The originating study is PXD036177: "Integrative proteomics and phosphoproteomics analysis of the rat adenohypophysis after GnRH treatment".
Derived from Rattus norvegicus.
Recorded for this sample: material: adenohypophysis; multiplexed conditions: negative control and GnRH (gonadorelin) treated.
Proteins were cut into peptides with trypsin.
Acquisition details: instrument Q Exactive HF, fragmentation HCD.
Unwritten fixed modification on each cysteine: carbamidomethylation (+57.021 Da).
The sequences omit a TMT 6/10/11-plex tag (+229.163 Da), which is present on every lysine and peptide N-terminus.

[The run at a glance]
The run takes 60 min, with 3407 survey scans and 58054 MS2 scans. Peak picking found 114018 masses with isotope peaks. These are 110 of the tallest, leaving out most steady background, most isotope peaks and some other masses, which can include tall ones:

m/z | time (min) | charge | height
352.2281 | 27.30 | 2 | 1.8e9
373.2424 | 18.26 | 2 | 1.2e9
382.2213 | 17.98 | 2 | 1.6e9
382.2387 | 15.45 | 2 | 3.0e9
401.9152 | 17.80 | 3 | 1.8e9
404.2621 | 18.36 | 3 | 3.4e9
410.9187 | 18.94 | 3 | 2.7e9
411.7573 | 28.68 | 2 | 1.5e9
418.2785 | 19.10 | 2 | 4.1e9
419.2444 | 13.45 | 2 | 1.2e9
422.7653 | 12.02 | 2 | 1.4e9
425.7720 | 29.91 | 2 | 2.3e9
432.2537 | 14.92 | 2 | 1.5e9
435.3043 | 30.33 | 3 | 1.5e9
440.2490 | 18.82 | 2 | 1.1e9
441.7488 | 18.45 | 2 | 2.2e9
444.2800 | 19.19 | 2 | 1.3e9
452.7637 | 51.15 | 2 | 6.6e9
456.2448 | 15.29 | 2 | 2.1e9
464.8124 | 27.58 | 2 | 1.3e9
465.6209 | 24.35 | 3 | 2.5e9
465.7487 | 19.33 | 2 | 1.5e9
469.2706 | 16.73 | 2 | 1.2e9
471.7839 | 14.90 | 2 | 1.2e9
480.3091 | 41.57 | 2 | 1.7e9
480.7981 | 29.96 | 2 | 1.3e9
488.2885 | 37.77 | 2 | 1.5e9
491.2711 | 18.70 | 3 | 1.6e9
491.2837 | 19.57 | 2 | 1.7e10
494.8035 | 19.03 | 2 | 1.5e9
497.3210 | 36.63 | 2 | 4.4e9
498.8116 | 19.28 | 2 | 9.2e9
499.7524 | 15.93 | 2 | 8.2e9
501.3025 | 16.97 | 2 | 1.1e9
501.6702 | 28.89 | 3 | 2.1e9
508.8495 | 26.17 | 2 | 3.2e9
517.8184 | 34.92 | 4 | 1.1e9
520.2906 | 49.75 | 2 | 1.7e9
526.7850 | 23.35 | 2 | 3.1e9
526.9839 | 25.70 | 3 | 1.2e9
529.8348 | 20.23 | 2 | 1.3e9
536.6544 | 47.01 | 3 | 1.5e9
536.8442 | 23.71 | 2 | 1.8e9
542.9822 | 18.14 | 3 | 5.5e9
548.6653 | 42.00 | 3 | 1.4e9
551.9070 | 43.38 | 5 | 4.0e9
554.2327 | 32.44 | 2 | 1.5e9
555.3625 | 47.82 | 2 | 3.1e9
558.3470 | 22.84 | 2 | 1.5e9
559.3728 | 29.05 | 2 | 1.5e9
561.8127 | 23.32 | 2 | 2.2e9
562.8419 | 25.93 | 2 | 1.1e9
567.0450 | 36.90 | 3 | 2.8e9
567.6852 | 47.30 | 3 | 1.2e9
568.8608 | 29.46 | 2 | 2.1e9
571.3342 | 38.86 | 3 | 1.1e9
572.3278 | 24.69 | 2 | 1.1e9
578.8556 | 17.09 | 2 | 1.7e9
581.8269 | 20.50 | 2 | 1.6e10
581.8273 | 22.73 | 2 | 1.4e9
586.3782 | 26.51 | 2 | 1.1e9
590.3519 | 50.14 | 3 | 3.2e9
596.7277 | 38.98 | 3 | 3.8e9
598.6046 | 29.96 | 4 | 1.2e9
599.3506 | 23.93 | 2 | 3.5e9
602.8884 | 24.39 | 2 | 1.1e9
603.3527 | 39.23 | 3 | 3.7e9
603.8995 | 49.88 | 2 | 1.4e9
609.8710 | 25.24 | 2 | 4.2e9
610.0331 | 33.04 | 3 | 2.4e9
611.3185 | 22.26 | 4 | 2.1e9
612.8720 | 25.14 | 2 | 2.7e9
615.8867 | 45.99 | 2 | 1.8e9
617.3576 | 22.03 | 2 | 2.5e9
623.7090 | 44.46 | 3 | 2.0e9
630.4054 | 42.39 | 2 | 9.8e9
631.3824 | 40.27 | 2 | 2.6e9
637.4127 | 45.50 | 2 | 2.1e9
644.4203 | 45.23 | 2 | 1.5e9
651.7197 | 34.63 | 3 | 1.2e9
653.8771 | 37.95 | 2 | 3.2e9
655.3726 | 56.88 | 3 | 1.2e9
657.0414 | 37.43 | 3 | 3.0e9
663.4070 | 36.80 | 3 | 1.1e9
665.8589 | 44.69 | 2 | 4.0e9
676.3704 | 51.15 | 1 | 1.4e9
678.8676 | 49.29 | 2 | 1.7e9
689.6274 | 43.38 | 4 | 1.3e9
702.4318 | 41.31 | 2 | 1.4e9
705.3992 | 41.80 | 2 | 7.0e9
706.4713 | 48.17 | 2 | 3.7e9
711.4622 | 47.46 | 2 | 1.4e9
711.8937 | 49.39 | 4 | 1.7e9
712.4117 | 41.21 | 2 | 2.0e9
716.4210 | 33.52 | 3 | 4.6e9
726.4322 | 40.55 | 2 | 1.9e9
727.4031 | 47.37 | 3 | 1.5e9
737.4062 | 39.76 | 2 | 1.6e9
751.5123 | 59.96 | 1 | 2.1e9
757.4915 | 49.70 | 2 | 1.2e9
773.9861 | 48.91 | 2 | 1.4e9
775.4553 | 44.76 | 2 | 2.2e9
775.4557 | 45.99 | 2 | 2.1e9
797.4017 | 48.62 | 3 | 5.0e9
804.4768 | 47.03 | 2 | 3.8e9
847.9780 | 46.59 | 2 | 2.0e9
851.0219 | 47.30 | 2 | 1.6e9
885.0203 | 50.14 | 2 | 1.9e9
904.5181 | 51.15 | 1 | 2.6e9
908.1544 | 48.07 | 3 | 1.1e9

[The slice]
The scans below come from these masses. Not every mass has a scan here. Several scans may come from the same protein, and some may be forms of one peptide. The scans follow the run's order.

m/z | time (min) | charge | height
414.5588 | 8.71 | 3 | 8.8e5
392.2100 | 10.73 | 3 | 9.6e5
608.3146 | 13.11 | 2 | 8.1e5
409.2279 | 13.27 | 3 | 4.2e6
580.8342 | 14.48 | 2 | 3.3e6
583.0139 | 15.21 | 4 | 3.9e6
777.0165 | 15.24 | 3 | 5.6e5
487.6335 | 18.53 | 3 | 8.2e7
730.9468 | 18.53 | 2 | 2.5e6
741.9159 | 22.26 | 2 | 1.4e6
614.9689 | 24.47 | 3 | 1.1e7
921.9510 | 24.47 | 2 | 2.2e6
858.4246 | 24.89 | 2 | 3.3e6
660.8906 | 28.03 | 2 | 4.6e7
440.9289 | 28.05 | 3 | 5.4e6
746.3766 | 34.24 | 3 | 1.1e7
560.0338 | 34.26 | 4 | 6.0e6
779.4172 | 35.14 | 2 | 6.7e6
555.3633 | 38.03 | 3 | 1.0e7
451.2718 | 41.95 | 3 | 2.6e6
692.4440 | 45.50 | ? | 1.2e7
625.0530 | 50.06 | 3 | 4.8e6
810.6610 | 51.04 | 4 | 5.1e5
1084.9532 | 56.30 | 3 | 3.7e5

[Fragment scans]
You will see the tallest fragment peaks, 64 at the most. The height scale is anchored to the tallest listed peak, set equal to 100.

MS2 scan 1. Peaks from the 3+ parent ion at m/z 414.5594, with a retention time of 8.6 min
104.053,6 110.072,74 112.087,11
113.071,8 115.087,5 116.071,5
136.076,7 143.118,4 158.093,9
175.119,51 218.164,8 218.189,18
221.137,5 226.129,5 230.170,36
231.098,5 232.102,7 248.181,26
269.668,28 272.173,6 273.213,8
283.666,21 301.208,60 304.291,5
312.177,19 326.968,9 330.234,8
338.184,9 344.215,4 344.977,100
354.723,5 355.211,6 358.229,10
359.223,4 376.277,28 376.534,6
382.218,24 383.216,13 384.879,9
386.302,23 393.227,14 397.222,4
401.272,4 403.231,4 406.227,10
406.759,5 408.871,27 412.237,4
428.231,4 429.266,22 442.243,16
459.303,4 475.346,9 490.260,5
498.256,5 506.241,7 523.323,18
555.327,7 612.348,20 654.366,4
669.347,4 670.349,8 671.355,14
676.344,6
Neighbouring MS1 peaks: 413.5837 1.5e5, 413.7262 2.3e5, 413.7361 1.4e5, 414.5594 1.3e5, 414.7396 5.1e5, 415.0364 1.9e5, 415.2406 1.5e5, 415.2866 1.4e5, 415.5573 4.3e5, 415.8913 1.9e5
Suggested sequence: QAHGISPM[Oxidation]R (98%)
Protein: Receptor-type tyrosine-protein phosphatase-like N (Ptprn, Q63259)
Assignments: 104.053 -> imm M, 110.072 -> imm H, 112.087 -> imm R-NH3, 158.093 -> y1-NH3+, 175.119 -> y1+, 230.170 -> whole tag, 283.666 -> b3++, 312.177 -> b4++, 330.234 -> a1+, 355.211 -> y3-CH4SO+, 358.229 -> b1+, 393.227 -> precursor-CH4SO+++, 401.272 -> a2+, 403.231 -> b6-H2O++, 412.237 -> b6++, 429.266 -> b2+, 442.243 -> y4-CH4SO+, 506.241 -> y4+, 555.327 -> y5-CH4SO+, 612.348 -> y6-CH4SO+, 676.344 -> y6+

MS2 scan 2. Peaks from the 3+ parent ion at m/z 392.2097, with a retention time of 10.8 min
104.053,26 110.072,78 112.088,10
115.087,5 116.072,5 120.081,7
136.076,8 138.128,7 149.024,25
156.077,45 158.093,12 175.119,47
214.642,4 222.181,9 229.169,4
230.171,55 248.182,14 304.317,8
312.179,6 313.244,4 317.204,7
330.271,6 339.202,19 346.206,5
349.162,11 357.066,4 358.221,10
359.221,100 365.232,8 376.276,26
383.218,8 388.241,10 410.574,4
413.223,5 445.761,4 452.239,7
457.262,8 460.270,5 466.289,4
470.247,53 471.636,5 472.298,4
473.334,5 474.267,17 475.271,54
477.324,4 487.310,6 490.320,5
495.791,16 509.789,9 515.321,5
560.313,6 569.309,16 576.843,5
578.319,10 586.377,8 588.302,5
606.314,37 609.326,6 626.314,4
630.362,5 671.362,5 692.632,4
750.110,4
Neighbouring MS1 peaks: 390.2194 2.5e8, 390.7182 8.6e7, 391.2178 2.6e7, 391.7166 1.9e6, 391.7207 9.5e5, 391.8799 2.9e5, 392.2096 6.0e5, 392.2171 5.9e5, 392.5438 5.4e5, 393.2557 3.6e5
Suggested sequence: SASMVGTHR (90%)
Protein: Transcription factor 12 (Tcf12, P51514)
Assignments: 104.053 -> imm M, 110.072 -> imm H, 112.088 -> imm R-NH3, 158.093 -> y1-NH3+, 175.119 -> y1+, 230.171 -> whole tag, 312.179 -> y2+, 317.204 -> b1+, 388.241 -> b2+, 413.223 -> y3+, 452.239 -> y4-H2O+, 457.262 -> b3-H2O+, 470.247 -> y4+, 475.271 -> b3+, 569.309 -> y5+, 578.319 -> a4+, 588.302 -> b4-H2O+, 606.314 -> b4+

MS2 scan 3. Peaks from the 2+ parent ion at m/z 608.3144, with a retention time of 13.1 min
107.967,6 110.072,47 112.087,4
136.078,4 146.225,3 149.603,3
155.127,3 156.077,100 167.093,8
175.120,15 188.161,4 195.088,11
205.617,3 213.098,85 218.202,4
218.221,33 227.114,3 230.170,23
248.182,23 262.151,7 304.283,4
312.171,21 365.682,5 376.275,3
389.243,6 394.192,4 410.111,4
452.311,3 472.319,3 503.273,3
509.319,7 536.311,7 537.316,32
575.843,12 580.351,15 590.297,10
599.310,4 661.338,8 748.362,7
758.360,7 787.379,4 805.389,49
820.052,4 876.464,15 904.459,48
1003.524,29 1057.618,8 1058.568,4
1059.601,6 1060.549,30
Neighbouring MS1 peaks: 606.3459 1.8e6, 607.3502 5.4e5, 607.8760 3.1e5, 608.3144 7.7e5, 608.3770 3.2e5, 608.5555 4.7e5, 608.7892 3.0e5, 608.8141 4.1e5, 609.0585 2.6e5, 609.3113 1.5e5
Suggested sequence: GSESASGVVGH (99%)
Protein: Receptor-type tyrosine-protein phosphatase-like N (Ptprn, Q63259)
Assignments: 110.072 -> imm H, 156.077 -> y1+, 195.088 -> y2-H2O+, 213.098 -> y2+, 230.170 -> whole tag, 312.171 -> y3+, 503.273 -> b3+, 590.297 -> b4+, 599.310 -> precursor-H2O++, 661.338 -> b5+, 748.362 -> b6+, 787.379 -> b7-H2O+, 805.389 -> b7+, 876.464 -> a8+, 904.459 -> b8+, 1003.524 -> b9+, 1060.549 -> b10+

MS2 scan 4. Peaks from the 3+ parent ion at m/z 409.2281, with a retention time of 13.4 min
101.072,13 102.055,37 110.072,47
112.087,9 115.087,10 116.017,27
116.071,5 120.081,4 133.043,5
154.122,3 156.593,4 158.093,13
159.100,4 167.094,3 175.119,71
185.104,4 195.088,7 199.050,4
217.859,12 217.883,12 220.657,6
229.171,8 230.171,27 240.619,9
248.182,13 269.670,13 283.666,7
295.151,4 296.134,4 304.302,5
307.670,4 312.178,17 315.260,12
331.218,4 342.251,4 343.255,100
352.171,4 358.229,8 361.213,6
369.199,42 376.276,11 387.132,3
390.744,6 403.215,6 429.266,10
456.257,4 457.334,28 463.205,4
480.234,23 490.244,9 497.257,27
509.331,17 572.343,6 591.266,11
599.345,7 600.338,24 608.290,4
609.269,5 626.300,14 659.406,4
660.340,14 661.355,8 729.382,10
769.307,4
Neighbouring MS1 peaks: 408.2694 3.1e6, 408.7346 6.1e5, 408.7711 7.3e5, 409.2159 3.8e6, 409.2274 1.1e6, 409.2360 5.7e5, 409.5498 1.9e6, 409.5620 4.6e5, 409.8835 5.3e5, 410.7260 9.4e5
Against scan 1, the neutral mass is about 15.99 Da lighter. The peaks in common include scan 1's b1+, b2+, b3++, b4++ and y1+. Shifted by that mass: scan 1's y4+ to 490.244.
Suggested sequence: QAHGISPMR (99%)
Protein: Receptor-type tyrosine-protein phosphatase-like N (Ptprn, Q63259)
Assignments: 101.072 -> imm Q, 110.072 -> imm H, 112.087 -> imm R-NH3, 158.093 -> y1-NH3+, 175.119 -> y1+, 230.171 -> whole tag, 283.666 -> b3++, 312.178 -> b4++, 358.229 -> b1+, 403.215 -> y3+, 429.266 -> b2+, 490.244 -> y4+

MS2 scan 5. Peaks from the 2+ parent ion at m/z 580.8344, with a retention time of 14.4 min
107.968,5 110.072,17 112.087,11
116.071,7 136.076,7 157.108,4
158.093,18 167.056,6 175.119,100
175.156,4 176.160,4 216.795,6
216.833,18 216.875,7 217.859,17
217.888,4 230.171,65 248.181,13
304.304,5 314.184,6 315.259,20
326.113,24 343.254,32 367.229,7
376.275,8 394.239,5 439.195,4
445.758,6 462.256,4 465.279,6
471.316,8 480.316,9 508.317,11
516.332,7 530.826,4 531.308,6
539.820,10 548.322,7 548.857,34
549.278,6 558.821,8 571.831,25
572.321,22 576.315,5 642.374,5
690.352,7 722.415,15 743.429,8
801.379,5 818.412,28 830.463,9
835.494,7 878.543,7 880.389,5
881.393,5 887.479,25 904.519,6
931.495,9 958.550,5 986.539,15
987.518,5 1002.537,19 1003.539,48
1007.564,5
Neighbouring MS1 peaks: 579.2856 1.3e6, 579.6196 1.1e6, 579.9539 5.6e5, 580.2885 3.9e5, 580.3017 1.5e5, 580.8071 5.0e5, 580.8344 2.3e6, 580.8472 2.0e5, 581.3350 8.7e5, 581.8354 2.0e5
Suggested sequence: IQNGTSGVR (99%)
Protein: Heterogeneous nuclear ribonucleoprotein H2 (Hnrnph2, Q6AY09)
Assignments: 112.087 -> imm R-NH3, 157.108 -> y1-H2O+, 158.093 -> y1-NH3+, 175.119 -> y1+, 230.171 -> whole tag, 314.184 -> y3-NH3+, 315.259 -> a1+, 343.254 -> b1+, 471.316 -> b2+, 571.831 -> precursor-H2O++, 572.321 -> precursor-NH3++, 576.315 -> y6+, 642.374 -> b4+, 690.352 -> y7+, 743.429 -> b5+, 801.379 -> y8-NH3+, 818.412 -> y8+, 830.463 -> b6+, 887.479 -> b7+, 958.550 -> a8+, 986.539 -> b8+

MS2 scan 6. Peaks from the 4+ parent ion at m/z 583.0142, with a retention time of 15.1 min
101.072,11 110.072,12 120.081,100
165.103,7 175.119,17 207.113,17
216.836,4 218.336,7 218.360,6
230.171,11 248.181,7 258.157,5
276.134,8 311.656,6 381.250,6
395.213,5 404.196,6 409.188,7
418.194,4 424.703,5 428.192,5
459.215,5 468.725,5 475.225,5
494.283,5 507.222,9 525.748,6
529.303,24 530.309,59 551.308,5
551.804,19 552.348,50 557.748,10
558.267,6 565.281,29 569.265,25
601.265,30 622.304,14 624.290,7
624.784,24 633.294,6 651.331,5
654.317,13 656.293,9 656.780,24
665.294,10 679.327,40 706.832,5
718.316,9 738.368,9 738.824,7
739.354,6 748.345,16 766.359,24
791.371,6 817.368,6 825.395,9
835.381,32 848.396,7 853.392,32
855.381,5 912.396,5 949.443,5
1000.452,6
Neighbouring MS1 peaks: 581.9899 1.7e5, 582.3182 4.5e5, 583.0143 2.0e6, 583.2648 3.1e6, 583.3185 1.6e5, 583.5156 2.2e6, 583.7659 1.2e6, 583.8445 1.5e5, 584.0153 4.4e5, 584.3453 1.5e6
Suggested sequence: YGDGGSSFQSTTGHCVHM[Oxidation]R (99%)
Protein: Heterogeneous nuclear ribonucleoprotein H2 (Hnrnph2, Q6AY09)
Assignments: 101.072 -> imm Q, 110.072 -> imm H, 120.081 -> imm F, 175.119 -> y1+, 230.171 -> whole tag, 258.157 -> y2-CH4SO+, 276.134 -> int. FQ, 395.213 -> y3-CH4SO+, 418.194 -> int. QSTT, 428.192 -> y6++, 459.215 -> y3+, 475.225 -> y8-CH4SO++, 494.283 -> y4-CH4SO+, 507.222 -> y8++, 525.748 -> y9-CH4SO++, 557.748 -> y9++, 565.281 -> b3+, 569.265 -> y10-CH4SO++, 601.265 -> y10++, 622.304 -> b4+, 633.294 -> y11-CH4SO++, 651.331 -> a5+, 654.317 -> y5-CH4SO+, 656.293 -> y11-H2O++, 656.780 -> y11-NH3++, 665.294 -> y11++, 679.327 -> b5+, 706.832 -> y12-CH4SO++, 718.316 -> y5+, 738.368 -> a6+, 738.824 -> y12++, 748.345 -> b6-H2O+, 766.359 -> b6+, 791.371 -> y6-CH4SO+, 825.395 -> a7+, 835.381 -> b7-H2O+, 848.396 -> y7-CH4SO+, 853.392 -> b7+, 855.381 -> y6+, 912.396 -> y7+, 949.443 -> y8-CH4SO+, 1000.452 -> b8+

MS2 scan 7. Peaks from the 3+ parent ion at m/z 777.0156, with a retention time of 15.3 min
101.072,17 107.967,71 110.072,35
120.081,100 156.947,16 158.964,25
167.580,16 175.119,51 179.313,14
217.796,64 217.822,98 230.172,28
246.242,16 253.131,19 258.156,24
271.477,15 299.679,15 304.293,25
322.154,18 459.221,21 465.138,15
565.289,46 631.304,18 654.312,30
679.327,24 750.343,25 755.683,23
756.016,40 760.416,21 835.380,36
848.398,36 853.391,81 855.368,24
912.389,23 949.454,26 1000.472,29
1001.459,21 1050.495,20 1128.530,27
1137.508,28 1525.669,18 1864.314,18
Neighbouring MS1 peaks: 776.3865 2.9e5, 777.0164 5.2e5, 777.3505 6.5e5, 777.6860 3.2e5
Same neutral mass as scan 6, at another charge and at about the same time. The peaks in common include scan 6's b3+, b5+, b7+, b8+, y1+, y3+, y6+ and y7+.
Suggested sequence: YGDGGSSFQSTTGHCVHM[Oxidation]R (99%)
Protein: Heterogeneous nuclear ribonucleoprotein H2 (Hnrnph2, Q6AY09)
Assignments: 101.072 -> imm Q, 110.072 -> imm H, 120.081 -> imm F, 175.119 -> y1+, 230.172 -> whole tag, 258.156 -> y2-CH4SO+, 322.154 -> y2+, 459.221 -> y3+, 565.289 -> b3+, 654.312 -> y5-CH4SO+, 679.327 -> b5+, 755.683 -> precursor-CH4SO+++, 756.016 -> precursor-CH4SO+++ isotope, 835.380 -> b7-H2O+, 848.398 -> y7-CH4SO+, 853.391 -> b7+, 855.368 -> y6+, 912.389 -> y7+, 1000.472 -> b8+, 1050.495 -> y9-CH4SO+, 1128.530 -> b9+

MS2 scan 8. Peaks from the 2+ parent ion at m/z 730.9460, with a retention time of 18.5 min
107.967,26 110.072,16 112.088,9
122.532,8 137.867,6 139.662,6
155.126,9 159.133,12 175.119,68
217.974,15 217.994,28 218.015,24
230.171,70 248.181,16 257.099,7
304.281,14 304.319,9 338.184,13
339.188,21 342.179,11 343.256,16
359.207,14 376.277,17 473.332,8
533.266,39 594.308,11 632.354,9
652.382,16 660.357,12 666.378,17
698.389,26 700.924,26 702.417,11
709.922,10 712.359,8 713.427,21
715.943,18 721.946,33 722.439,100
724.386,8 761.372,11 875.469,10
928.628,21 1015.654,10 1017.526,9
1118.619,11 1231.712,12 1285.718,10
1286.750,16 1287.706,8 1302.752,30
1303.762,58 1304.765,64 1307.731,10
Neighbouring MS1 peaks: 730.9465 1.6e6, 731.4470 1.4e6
Suggested sequence: LKVESSPSR (99%)
Protein: Receptor-type tyrosine-protein phosphatase-like N (Ptprn, Q63259)
Assignments: 112.088 -> imm R-NH3, 175.119 -> y1+, 230.171 -> whole tag, 342.179 -> y3-NH3+, 343.256 -> b1+, 359.207 -> y3+, 533.266 -> y5+, 721.946 -> precursor-H2O++, 722.439 -> precursor-NH3++, 761.372 -> y7+, 928.628 -> b4+, 1015.654 -> b5+, 1118.619 -> y8+, 1286.750 -> b8+

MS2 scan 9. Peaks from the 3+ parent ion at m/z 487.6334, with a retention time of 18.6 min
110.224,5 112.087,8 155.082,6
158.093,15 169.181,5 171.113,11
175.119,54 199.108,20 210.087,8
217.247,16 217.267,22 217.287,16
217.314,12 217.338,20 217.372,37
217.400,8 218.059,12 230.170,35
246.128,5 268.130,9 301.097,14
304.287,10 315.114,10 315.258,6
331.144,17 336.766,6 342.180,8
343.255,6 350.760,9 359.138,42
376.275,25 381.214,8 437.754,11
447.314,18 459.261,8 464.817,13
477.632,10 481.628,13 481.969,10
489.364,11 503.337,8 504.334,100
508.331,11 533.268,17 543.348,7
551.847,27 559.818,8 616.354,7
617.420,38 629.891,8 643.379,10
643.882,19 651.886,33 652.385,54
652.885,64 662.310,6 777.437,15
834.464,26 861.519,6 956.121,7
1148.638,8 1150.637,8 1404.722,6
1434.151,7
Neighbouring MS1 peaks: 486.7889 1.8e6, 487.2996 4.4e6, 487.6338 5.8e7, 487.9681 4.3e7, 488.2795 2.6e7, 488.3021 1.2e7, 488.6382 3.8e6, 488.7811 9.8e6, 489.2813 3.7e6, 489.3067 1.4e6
Same neutral mass as scan 8, at another charge and at about the same time. Recurring here: scan 8's b1+, y1+ and y5+.
Suggested sequence: LKVESSPSR (99%)
Protein: Receptor-type tyrosine-protein phosphatase-like N (Ptprn, Q63259)
Assignments: 112.087 -> imm R-NH3, 158.093 -> y1-NH3+, 175.119 -> y1+, 230.170 -> whole tag, 315.258 -> a1+, 342.180 -> y3-NH3+, 343.255 -> b1+, 350.760 -> b2++, 464.817 -> b4++, 481.628 -> precursor-H2O+++, 508.331 -> b5++, 533.268 -> y5+, 551.847 -> b6++, 559.818 -> y8++, 662.310 -> y6+

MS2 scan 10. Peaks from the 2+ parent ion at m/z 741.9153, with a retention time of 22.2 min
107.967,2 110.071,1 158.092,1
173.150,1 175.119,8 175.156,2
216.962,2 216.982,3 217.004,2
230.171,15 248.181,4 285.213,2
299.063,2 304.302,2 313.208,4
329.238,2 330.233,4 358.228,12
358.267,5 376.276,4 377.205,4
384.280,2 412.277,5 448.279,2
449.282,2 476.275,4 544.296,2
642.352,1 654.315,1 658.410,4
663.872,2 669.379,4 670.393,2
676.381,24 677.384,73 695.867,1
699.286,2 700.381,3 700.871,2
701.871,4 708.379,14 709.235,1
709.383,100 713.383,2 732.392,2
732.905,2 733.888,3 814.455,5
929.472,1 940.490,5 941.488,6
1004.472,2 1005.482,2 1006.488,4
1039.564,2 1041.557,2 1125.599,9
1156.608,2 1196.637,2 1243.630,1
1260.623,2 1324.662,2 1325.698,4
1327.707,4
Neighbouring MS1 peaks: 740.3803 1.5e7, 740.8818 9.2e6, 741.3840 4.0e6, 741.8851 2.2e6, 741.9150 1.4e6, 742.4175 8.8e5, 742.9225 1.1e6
Suggested sequence: QPVDSTSYK (90%)
Protein: protein-tyrosine-phosphatase (Ptprm, A0A0G2K8V0)
Assignments: 230.171 -> whole tag, 330.233 -> a1+, 358.228 -> b1+, 358.267 -> y1-H2O+, 376.276 -> y1+, 669.379 -> b4+, 732.905 -> precursor-H2O++, 814.455 -> y5+, 929.472 -> y6+, 1125.599 -> y8+

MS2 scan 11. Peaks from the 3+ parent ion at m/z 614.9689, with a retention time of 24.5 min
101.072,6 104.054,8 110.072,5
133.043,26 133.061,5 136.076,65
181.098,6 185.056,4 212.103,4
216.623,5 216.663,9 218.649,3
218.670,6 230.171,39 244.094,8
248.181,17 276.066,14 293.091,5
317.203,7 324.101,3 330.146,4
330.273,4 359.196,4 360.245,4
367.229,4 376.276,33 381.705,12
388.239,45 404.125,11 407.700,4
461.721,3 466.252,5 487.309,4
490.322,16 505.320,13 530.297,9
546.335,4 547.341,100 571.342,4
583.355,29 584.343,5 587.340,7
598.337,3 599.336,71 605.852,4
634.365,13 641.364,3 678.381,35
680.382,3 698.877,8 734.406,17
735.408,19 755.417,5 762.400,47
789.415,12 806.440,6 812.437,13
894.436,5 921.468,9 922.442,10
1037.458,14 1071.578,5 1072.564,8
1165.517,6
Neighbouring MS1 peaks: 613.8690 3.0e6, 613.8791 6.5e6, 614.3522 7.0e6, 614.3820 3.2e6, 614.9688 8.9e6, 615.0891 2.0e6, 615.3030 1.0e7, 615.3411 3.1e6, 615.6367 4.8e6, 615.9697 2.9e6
Suggested sequence: SAPNYCDQMGNK (99%)
Protein: Serine/threonine-protein phosphatase 5 (Ppp5c, P53042)
Assignments: 101.072 -> imm Q, 104.054 -> imm M, 133.043 -> imm C(cam), 136.076 -> imm Y, 212.103 -> int. PN, 230.171 -> whole tag, 244.094 -> int. DQ, 276.066 -> int. CD, 317.203 -> b1+, 324.101 -> int. YC, 360.245 -> a2+, 376.276 -> y1+, 388.239 -> b2+, 404.125 -> int. CDQ, 490.322 -> y2+, 547.341 -> y3+, 571.342 -> a4+, 599.336 -> b4+, 678.381 -> y4+, 734.406 -> a5+, 762.400 -> b5+, 789.415 -> y5-NH3+, 806.440 -> y5+, 921.468 -> y6+, 1037.458 -> b7+, 1165.517 -> b8+

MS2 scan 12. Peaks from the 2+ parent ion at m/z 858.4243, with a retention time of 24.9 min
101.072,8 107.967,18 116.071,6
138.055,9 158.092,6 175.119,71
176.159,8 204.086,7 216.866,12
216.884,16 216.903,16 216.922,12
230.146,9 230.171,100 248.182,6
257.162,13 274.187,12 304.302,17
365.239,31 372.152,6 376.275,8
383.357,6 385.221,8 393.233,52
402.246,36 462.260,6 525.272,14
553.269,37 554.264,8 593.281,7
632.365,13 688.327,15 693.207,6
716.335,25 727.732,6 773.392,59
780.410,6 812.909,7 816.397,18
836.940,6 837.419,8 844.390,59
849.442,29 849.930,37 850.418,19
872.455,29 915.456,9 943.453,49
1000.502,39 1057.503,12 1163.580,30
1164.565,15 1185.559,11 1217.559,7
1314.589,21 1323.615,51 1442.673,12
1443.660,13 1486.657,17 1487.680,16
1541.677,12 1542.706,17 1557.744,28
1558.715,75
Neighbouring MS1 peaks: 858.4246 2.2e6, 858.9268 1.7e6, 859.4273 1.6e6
Suggested sequence: YCYQVGGQEQVR (99%)
Protein: protein-tyrosine-phosphatase (Ptprm, A0A0G2K8V0)
Assignments: 101.072 -> imm Q, 158.092 -> y1-NH3+, 175.119 -> y1+, 230.171 -> whole tag, 257.162 -> y2-NH3+, 274.187 -> y2+, 365.239 -> a1+, 372.152 -> int. GGQE, 385.221 -> y3-NH3+, 393.233 -> b1+, 402.246 -> y3+, 525.272 -> a2+, 553.269 -> b2+, 688.327 -> a3+, 716.335 -> b3+, 773.392 -> y7+, 816.397 -> a4+, 844.390 -> b4+, 872.455 -> y8+, 915.456 -> a5+, 943.453 -> b5+, 1000.502 -> y9+, 1057.503 -> b7+, 1163.580 -> y10+, 1185.559 -> b8+, 1314.589 -> b9+, 1323.615 -> y11+, 1442.673 -> b10+

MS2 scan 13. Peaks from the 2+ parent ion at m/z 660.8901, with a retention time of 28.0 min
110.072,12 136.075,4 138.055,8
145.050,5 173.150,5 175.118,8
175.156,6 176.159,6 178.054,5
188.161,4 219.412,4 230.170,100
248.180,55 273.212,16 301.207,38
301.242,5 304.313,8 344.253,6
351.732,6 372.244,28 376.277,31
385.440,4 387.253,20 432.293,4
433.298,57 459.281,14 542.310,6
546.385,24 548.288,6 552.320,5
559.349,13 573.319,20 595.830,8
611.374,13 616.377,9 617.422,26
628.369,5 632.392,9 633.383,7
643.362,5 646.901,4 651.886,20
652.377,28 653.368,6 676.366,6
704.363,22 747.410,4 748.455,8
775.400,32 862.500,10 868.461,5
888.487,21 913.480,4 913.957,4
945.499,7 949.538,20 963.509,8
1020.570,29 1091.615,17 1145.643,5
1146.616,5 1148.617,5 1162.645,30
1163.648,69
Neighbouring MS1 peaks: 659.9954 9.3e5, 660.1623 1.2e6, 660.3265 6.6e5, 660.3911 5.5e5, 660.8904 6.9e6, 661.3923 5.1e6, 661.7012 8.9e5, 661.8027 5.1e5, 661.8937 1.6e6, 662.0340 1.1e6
Suggested sequence: AASNMALGK (99%)
Protein: Serine/threonine-protein phosphatase 5 (Ppp5c, P53042)
Assignments: 230.170 -> whole tag, 273.212 -> a1+, 301.207 -> b1+, 344.253 -> a2+, 372.244 -> b2+, 376.277 -> y1+, 433.298 -> y2+, 459.281 -> b3+, 546.385 -> y3+, 573.319 -> b4+, 617.422 -> y4+, 651.886 -> precursor-H2O++, 652.377 -> precursor-NH3++, 676.366 -> a5+, 704.363 -> b5+, 748.455 -> y5+, 775.400 -> b6+, 862.500 -> y6+, 888.487 -> b7+, 945.499 -> b8+, 949.538 -> y7+, 1020.570 -> y8+

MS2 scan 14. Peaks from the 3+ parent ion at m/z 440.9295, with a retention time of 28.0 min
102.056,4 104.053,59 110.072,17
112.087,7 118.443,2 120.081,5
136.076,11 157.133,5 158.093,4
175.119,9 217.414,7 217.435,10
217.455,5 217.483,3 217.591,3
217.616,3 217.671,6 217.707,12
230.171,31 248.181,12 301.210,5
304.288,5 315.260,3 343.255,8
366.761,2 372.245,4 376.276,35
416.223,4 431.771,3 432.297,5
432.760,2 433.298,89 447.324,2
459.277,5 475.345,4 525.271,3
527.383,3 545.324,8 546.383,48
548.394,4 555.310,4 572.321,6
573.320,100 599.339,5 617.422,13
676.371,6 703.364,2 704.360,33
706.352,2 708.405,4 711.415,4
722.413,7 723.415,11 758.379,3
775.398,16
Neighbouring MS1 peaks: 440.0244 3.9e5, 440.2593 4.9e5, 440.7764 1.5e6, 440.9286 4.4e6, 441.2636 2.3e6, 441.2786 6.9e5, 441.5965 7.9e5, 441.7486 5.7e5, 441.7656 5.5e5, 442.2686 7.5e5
The same neutral mass as scan 13, at another charge and at about the same time. Recurring here: scan 13's b3+, b4+, b5+, b6+, y1+, y2+, y3+ and y4+.
Suggested sequence: AASNMALGK (99%)
Protein: Serine/threonine-protein phosphatase 5 (Ppp5c, P53042)
Assignments: 104.053 -> imm M, 230.171 -> whole tag, 301.210 -> b1+, 372.245 -> b2+, 376.276 -> y1+, 433.298 -> y2+, 459.277 -> b3+, 545.324 -> a4+, 546.383 -> y3+, 555.310 -> b4-H2O+, 573.320 -> b4+, 617.422 -> y4+, 704.360 -> b5+, 758.379 -> b6-NH3+, 775.398 -> b6+

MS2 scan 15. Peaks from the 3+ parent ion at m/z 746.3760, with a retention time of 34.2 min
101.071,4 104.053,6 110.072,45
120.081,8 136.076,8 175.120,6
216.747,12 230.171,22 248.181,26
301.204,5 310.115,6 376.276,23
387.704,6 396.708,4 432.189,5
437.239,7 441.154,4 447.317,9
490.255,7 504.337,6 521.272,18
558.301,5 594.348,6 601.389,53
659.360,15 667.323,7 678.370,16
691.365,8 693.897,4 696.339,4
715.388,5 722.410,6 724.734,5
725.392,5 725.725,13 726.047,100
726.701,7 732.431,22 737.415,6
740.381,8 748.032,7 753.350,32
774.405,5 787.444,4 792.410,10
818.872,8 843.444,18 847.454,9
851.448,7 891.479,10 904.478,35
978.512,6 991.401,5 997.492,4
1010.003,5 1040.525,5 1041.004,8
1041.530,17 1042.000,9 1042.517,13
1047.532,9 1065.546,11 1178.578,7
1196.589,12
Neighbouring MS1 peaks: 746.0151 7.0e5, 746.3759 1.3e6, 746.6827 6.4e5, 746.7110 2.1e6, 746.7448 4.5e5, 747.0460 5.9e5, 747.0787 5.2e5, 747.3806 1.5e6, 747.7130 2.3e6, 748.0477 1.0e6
Suggested sequence: EANFTVSSMHGDMPQK (99%)
Protein: Eukaryotic initiation factor 4A-III (Eif4a3, Q3B8Q2)
Assignments: 101.071 -> imm Q, 104.053 -> imm M, 110.072 -> imm H, 120.081 -> imm F, 230.171 -> whole tag, 310.115 -> int. HGD, 376.276 -> y1+, 441.154 -> int. MHGD, 504.337 -> y2+, 521.272 -> y7++, 601.389 -> y3+, 667.323 -> b10++, 691.365 -> b4+, 732.431 -> y4+, 740.381 -> precursor-H2O+++, 753.350 -> b12++, 774.405 -> b5-H2O+, 792.410 -> b5+, 818.872 -> b13++, 847.454 -> y5+, 891.479 -> b6+, 904.478 -> y6+, 978.512 -> b7+, 1041.530 -> y7+, 1047.532 -> b8-H2O+, 1065.546 -> b8+, 1178.578 -> b9-H2O+, 1196.589 -> b9+

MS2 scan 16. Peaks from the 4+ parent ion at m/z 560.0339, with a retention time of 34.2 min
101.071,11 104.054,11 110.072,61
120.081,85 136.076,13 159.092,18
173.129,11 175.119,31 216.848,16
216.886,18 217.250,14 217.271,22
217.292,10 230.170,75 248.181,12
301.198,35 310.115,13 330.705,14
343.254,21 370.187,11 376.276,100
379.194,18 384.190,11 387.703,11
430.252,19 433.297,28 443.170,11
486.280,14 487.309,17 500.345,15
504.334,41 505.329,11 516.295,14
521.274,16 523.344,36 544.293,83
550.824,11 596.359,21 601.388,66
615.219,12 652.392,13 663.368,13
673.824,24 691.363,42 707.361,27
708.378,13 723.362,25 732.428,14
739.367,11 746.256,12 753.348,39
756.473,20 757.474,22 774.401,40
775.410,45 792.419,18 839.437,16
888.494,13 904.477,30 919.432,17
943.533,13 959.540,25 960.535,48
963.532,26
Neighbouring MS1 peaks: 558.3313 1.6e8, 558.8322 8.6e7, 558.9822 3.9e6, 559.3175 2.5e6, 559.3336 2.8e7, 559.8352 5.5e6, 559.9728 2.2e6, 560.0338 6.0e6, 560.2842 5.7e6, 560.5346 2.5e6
The same neutral mass as scan 15, in a different charge state and at about the same time. The peaks in common include that scan's b5+, b12++, y1+, y2+, y3+, y4+, y6+ and y7++.
Suggested sequence: EANFTVSSMHGDMPQK (99%)
Protein: Eukaryotic initiation factor 4A-III (Eif4a3, Q3B8Q2)
Assignments: 101.071 -> imm Q, 104.054 -> imm M, 110.072 -> imm H, 120.081 -> imm F, 230.170 -> whole tag, 301.198 -> y3++, 310.115 -> int. HGD, 376.276 -> y1+, 430.252 -> b2+, 443.170 -> int. SSMH, 487.309 -> y2-NH3+, 504.334 -> y2+, 516.295 -> a3+, 521.274 -> y7++, 544.293 -> b3+, 601.388 -> y3+, 663.368 -> a4+, 673.824 -> y10++, 691.363 -> b4+, 723.362 -> y11++, 732.428 -> y4+, 753.348 -> b12++, 774.401 -> b5-H2O+, 792.419 -> b5+, 904.477 -> y6+

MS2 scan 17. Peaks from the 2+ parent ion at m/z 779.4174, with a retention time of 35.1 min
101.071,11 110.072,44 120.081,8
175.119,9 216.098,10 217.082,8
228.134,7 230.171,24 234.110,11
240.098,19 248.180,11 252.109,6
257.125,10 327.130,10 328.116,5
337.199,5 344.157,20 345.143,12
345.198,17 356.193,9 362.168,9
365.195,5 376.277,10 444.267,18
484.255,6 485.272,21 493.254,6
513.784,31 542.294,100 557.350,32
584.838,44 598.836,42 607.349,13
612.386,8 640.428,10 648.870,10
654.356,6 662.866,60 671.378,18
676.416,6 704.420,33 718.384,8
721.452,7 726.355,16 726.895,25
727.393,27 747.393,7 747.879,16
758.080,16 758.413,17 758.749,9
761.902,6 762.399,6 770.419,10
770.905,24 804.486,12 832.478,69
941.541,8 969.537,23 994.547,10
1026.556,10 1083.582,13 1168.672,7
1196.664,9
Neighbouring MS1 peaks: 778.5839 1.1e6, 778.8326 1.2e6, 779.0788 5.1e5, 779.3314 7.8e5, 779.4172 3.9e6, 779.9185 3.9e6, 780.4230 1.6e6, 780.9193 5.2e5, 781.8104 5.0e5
Suggested sequence: DVLFQHGGIQQS (99%)
Protein: Phosphopantothenoylcysteine decarboxylase (Ppcdc, A0A8I6A6H7)
Assignments: 101.071 -> imm Q, 110.072 -> imm H, 120.081 -> imm F, 216.098 -> y2-H2O+, 217.082 -> y2-NH3+, 228.134 -> int. GGI, 230.171 -> whole tag, 234.110 -> y2+, 252.109 -> int. HGG, 257.125 -> int. QQ, 344.157 -> y3-H2O+, 345.143 -> y3-NH3+, 345.198 -> b1+, 356.193 -> int. GGIQ, 362.168 -> y3+, 365.195 -> int. HGGI, 444.267 -> b2+, 485.272 -> b6++, 513.784 -> b7++, 542.294 -> b8++, 557.350 -> b3+, 598.836 -> b9++, 654.356 -> b10-NH3++, 662.866 -> b10++, 704.420 -> b4+, 718.384 -> b11-NH3++, 726.355 -> y7+, 726.895 -> b11++, 727.393 -> b11++ isotope, 770.905 -> precursor-NH3++, 804.486 -> a5+, 832.478 -> b5+, 941.541 -> a6+, 969.537 -> b6+, 1026.556 -> b7+, 1083.582 -> b8+, 1168.672 -> a9+, 1196.664 -> b9+

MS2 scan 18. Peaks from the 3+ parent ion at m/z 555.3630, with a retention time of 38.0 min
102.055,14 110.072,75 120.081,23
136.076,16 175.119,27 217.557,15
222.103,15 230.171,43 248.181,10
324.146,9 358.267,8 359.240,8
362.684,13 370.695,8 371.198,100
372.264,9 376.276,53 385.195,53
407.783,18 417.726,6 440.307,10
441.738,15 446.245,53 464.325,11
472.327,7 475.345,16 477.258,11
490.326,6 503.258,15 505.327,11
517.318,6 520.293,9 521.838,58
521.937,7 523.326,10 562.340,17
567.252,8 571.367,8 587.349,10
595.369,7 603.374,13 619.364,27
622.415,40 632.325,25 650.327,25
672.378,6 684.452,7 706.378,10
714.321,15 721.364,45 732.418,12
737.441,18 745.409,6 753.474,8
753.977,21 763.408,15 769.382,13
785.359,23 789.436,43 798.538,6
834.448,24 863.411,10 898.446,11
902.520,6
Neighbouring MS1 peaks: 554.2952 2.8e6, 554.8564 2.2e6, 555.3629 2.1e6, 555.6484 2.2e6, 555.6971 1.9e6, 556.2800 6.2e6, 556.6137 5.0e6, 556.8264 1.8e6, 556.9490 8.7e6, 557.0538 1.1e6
Suggested sequence: KGVAIN[Deamidated]FVK (99%)
Protein: Eukaryotic initiation factor 4A-III (Eif4a3, Q3B8Q2)
Assignments: 120.081 -> imm F, 230.171 -> whole tag, 358.267 -> y1-H2O+, 372.264 -> b3++, 376.276 -> y1+, 407.783 -> b4++, 464.325 -> b5++, 475.345 -> y2+, 521.838 -> b6++, 595.369 -> b7++, 622.415 -> y3+, 737.441 -> y4+

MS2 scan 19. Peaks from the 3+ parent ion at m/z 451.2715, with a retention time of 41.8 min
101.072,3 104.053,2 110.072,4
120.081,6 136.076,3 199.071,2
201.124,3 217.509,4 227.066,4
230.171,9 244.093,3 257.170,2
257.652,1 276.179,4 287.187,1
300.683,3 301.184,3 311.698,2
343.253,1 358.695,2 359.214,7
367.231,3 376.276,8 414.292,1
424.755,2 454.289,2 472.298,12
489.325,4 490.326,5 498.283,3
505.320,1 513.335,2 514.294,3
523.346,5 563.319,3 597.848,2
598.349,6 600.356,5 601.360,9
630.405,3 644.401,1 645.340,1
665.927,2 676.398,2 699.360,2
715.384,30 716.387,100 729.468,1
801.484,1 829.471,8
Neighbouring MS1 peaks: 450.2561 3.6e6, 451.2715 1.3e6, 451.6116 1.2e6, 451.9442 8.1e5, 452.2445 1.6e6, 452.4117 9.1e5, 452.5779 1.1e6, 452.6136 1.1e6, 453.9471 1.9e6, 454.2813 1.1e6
Suggested sequence: HFMAIFK (99%)
Protein: Advillin (Avil, Q9WU06)
Assignments: 104.053 -> imm M, 110.072 -> imm H, 120.081 -> imm F, 230.171 -> whole tag, 257.652 -> b2++, 358.695 -> b4++, 367.231 -> b1+, 376.276 -> y1+, 514.294 -> b2+, 523.346 -> y2+, 645.340 -> b3+, 716.387 -> b4+, 829.471 -> b5+

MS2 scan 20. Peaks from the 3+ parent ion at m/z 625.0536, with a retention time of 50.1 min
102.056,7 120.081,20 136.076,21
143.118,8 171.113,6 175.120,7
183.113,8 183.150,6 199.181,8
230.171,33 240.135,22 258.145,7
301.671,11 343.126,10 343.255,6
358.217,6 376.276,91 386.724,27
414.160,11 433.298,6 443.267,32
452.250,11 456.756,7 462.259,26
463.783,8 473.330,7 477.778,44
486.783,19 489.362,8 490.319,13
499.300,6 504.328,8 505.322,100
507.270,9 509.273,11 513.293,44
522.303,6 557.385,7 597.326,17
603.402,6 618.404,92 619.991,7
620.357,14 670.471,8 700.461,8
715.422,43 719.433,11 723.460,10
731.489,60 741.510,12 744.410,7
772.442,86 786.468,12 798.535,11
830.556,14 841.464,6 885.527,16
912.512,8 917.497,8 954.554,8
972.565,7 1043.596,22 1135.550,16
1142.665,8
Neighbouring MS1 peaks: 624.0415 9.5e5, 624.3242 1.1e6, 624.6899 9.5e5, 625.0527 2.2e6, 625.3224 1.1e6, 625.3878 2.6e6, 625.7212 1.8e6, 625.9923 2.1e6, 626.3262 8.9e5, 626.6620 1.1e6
Suggested sequence: TSSPLGISAVLLEK (99%)
Protein: Receptor-type tyrosine-protein phosphatase-like N (Ptprn, Q63259)
Assignments: 102.056 -> imm E, 143.118 -> int. LG-CO, 171.113 -> int. LG, 230.171 -> whole tag, 240.135 -> int. GIS-H2O, 258.145 -> int. GIS, 376.276 -> y1+, 505.322 -> y2+, 618.404 -> y3+, 715.422 -> b5+, 731.489 -> y4+, 772.442 -> b6+, 830.556 -> y5+, 885.527 -> b7+, 954.554 -> b8-H2O+, 972.565 -> b8+, 1043.596 -> b9+, 1142.665 -> b10+

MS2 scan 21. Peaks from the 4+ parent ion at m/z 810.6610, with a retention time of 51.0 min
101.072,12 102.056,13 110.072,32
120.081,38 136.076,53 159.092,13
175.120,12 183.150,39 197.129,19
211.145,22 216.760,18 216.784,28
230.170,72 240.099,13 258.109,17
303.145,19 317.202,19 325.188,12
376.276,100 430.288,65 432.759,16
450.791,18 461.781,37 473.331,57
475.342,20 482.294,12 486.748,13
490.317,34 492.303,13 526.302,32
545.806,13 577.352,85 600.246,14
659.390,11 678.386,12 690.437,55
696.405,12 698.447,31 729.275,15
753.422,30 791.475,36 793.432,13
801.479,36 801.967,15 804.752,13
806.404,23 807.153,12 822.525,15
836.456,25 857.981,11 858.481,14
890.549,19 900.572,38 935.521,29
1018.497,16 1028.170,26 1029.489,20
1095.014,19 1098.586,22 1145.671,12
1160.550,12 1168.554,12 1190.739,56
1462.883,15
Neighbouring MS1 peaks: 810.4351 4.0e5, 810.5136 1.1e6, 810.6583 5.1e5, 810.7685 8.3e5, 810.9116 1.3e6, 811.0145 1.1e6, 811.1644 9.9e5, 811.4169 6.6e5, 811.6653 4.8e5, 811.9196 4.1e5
Suggested sequence: no reliable match

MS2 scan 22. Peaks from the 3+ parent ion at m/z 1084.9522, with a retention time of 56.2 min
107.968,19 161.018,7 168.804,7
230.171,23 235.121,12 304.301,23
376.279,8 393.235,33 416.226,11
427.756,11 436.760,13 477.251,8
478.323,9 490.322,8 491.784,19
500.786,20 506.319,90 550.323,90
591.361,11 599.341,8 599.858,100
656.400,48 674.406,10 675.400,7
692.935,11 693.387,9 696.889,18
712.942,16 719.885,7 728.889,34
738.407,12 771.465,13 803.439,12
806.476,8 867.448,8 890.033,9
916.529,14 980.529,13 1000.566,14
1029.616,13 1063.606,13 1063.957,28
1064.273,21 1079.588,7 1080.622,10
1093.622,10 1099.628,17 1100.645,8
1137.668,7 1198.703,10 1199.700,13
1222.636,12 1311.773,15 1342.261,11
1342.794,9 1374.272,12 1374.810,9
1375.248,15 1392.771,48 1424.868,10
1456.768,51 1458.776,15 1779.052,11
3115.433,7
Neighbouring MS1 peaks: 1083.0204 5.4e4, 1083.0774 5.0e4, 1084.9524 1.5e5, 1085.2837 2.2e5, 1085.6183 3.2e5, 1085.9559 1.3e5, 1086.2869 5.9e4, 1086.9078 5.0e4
Suggested sequence: YLPPATQVVLISATLPHEILEM[Oxidation]TNK (99%)
Protein: Eukaryotic initiation factor 4A-III (Eif4a3, Q3B8Q2)
Assignments: 230.171 -> whole tag, 376.279 -> y1+, 393.235 -> b1+, 478.323 -> a2+, 490.322 -> y2+, 506.319 -> b2+, 591.361 -> y3+, 674.406 -> y4-CH4SO+, 696.889 -> y10-CH4SO++, 719.885 -> y10-H2O++, 728.889 -> y10++, 738.407 -> y4+, 771.465 -> b5+, 867.448 -> y5+, 916.529 -> y6-CH4SO+, 980.529 -> y6+, 1000.566 -> b7+, 1029.616 -> y7-CH4SO+, 1080.622 -> b18++, 1093.622 -> y7+, 1099.628 -> b8+, 1198.703 -> b9+, 1199.700 -> b9+ isotope, 1222.636 -> y8+, 1311.773 -> b10+, 1342.261 -> y23-CH4SO++, 1374.272 -> y23++, 1392.771 -> y10-CH4SO+, 1424.868 -> b11+, 1456.768 -> y10+, 1779.052 -> b15-H2O+

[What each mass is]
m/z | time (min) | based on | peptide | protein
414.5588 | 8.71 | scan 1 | QAHGISPM[Oxidation]R | Ptprn
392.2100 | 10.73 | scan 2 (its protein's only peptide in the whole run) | SASMVGTHR | Tcf12 (rests on one peptide)
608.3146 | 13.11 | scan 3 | GSESASGVVGH | Ptprn
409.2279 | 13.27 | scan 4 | QAHGISPMR | Ptprn
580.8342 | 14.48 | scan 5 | IQNGTSGVR | Hnrnph2
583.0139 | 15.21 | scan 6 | YGDGGSSFQSTTGHCVHM[Oxidation]R | Hnrnph2
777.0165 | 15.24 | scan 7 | YGDGGSSFQSTTGHCVHM[Oxidation]R | Hnrnph2
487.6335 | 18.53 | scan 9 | LKVESSPSR | Ptprn
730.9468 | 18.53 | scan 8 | LKVESSPSR | Ptprn
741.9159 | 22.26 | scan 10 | QPVDSTSYK | Ptprm
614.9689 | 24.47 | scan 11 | SAPNYCDQMGNK | Ppp5c
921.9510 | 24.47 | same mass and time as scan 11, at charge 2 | SAPNYCDQMGNK | Ppp5c
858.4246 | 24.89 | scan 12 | YCYQVGGQEQVR | Ptprm
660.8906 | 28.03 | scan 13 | AASNMALGK | Ppp5c
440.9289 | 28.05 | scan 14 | AASNMALGK | Ppp5c
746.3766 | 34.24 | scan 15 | EANFTVSSMHGDMPQK | Eif4a3
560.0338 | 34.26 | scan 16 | EANFTVSSMHGDMPQK | Eif4a3
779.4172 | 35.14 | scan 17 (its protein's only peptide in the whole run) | DVLFQHGGIQQS | Ppcdc (rests on one peptide)
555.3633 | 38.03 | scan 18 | KGVAIN[Deamidated]FVK | Eif4a3
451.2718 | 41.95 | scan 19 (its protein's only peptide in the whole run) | HFMAIFK | Avil (rests on one peptide)
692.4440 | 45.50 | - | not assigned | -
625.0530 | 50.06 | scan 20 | TSSPLGISAVLLEK | Ptprn
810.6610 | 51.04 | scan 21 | not assigned | -
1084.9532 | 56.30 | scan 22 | YLPPATQVVLISATLPHEILEM[Oxidation]TNK | Eif4a3

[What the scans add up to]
- Scans 1, 3, 4, 8, 9 and 20: 4 peptides of Receptor-type tyrosine-protein phosphatase-like N (Ptprn, Q63259). These scans cover residues 227-237, 438-451, 571-579 and 757-765 of its 983 residues.
- Scans 5, 6 and 7: 2 peptides of Heterogeneous nuclear ribonucleoprotein H2 (Hnrnph2, Q6AY09). These scans cover residues 36-44 and 276-294 of its 449 residues.
- Scans 10 and 12: 2 peptides of protein-tyrosine-phosphatase (Ptprm, A0A0G2K8V0). These scans cover residues 331-339 and 419-430 of its 1490 residues.
- Scans 11, 13 and 14: 2 peptides of Serine/threonine-protein phosphatase 5 (Ppp5c, P53042). These scans cover residues 103-111 and 447-458 of its 499 residues.
- Scans 15, 16, 18 and 22: 3 peptides of Eukaryotic initiation factor 4A-III (Eif4a3, Q3B8Q2). These scans cover residues 207-231, 299-314 and 374-382 of its 411 residues.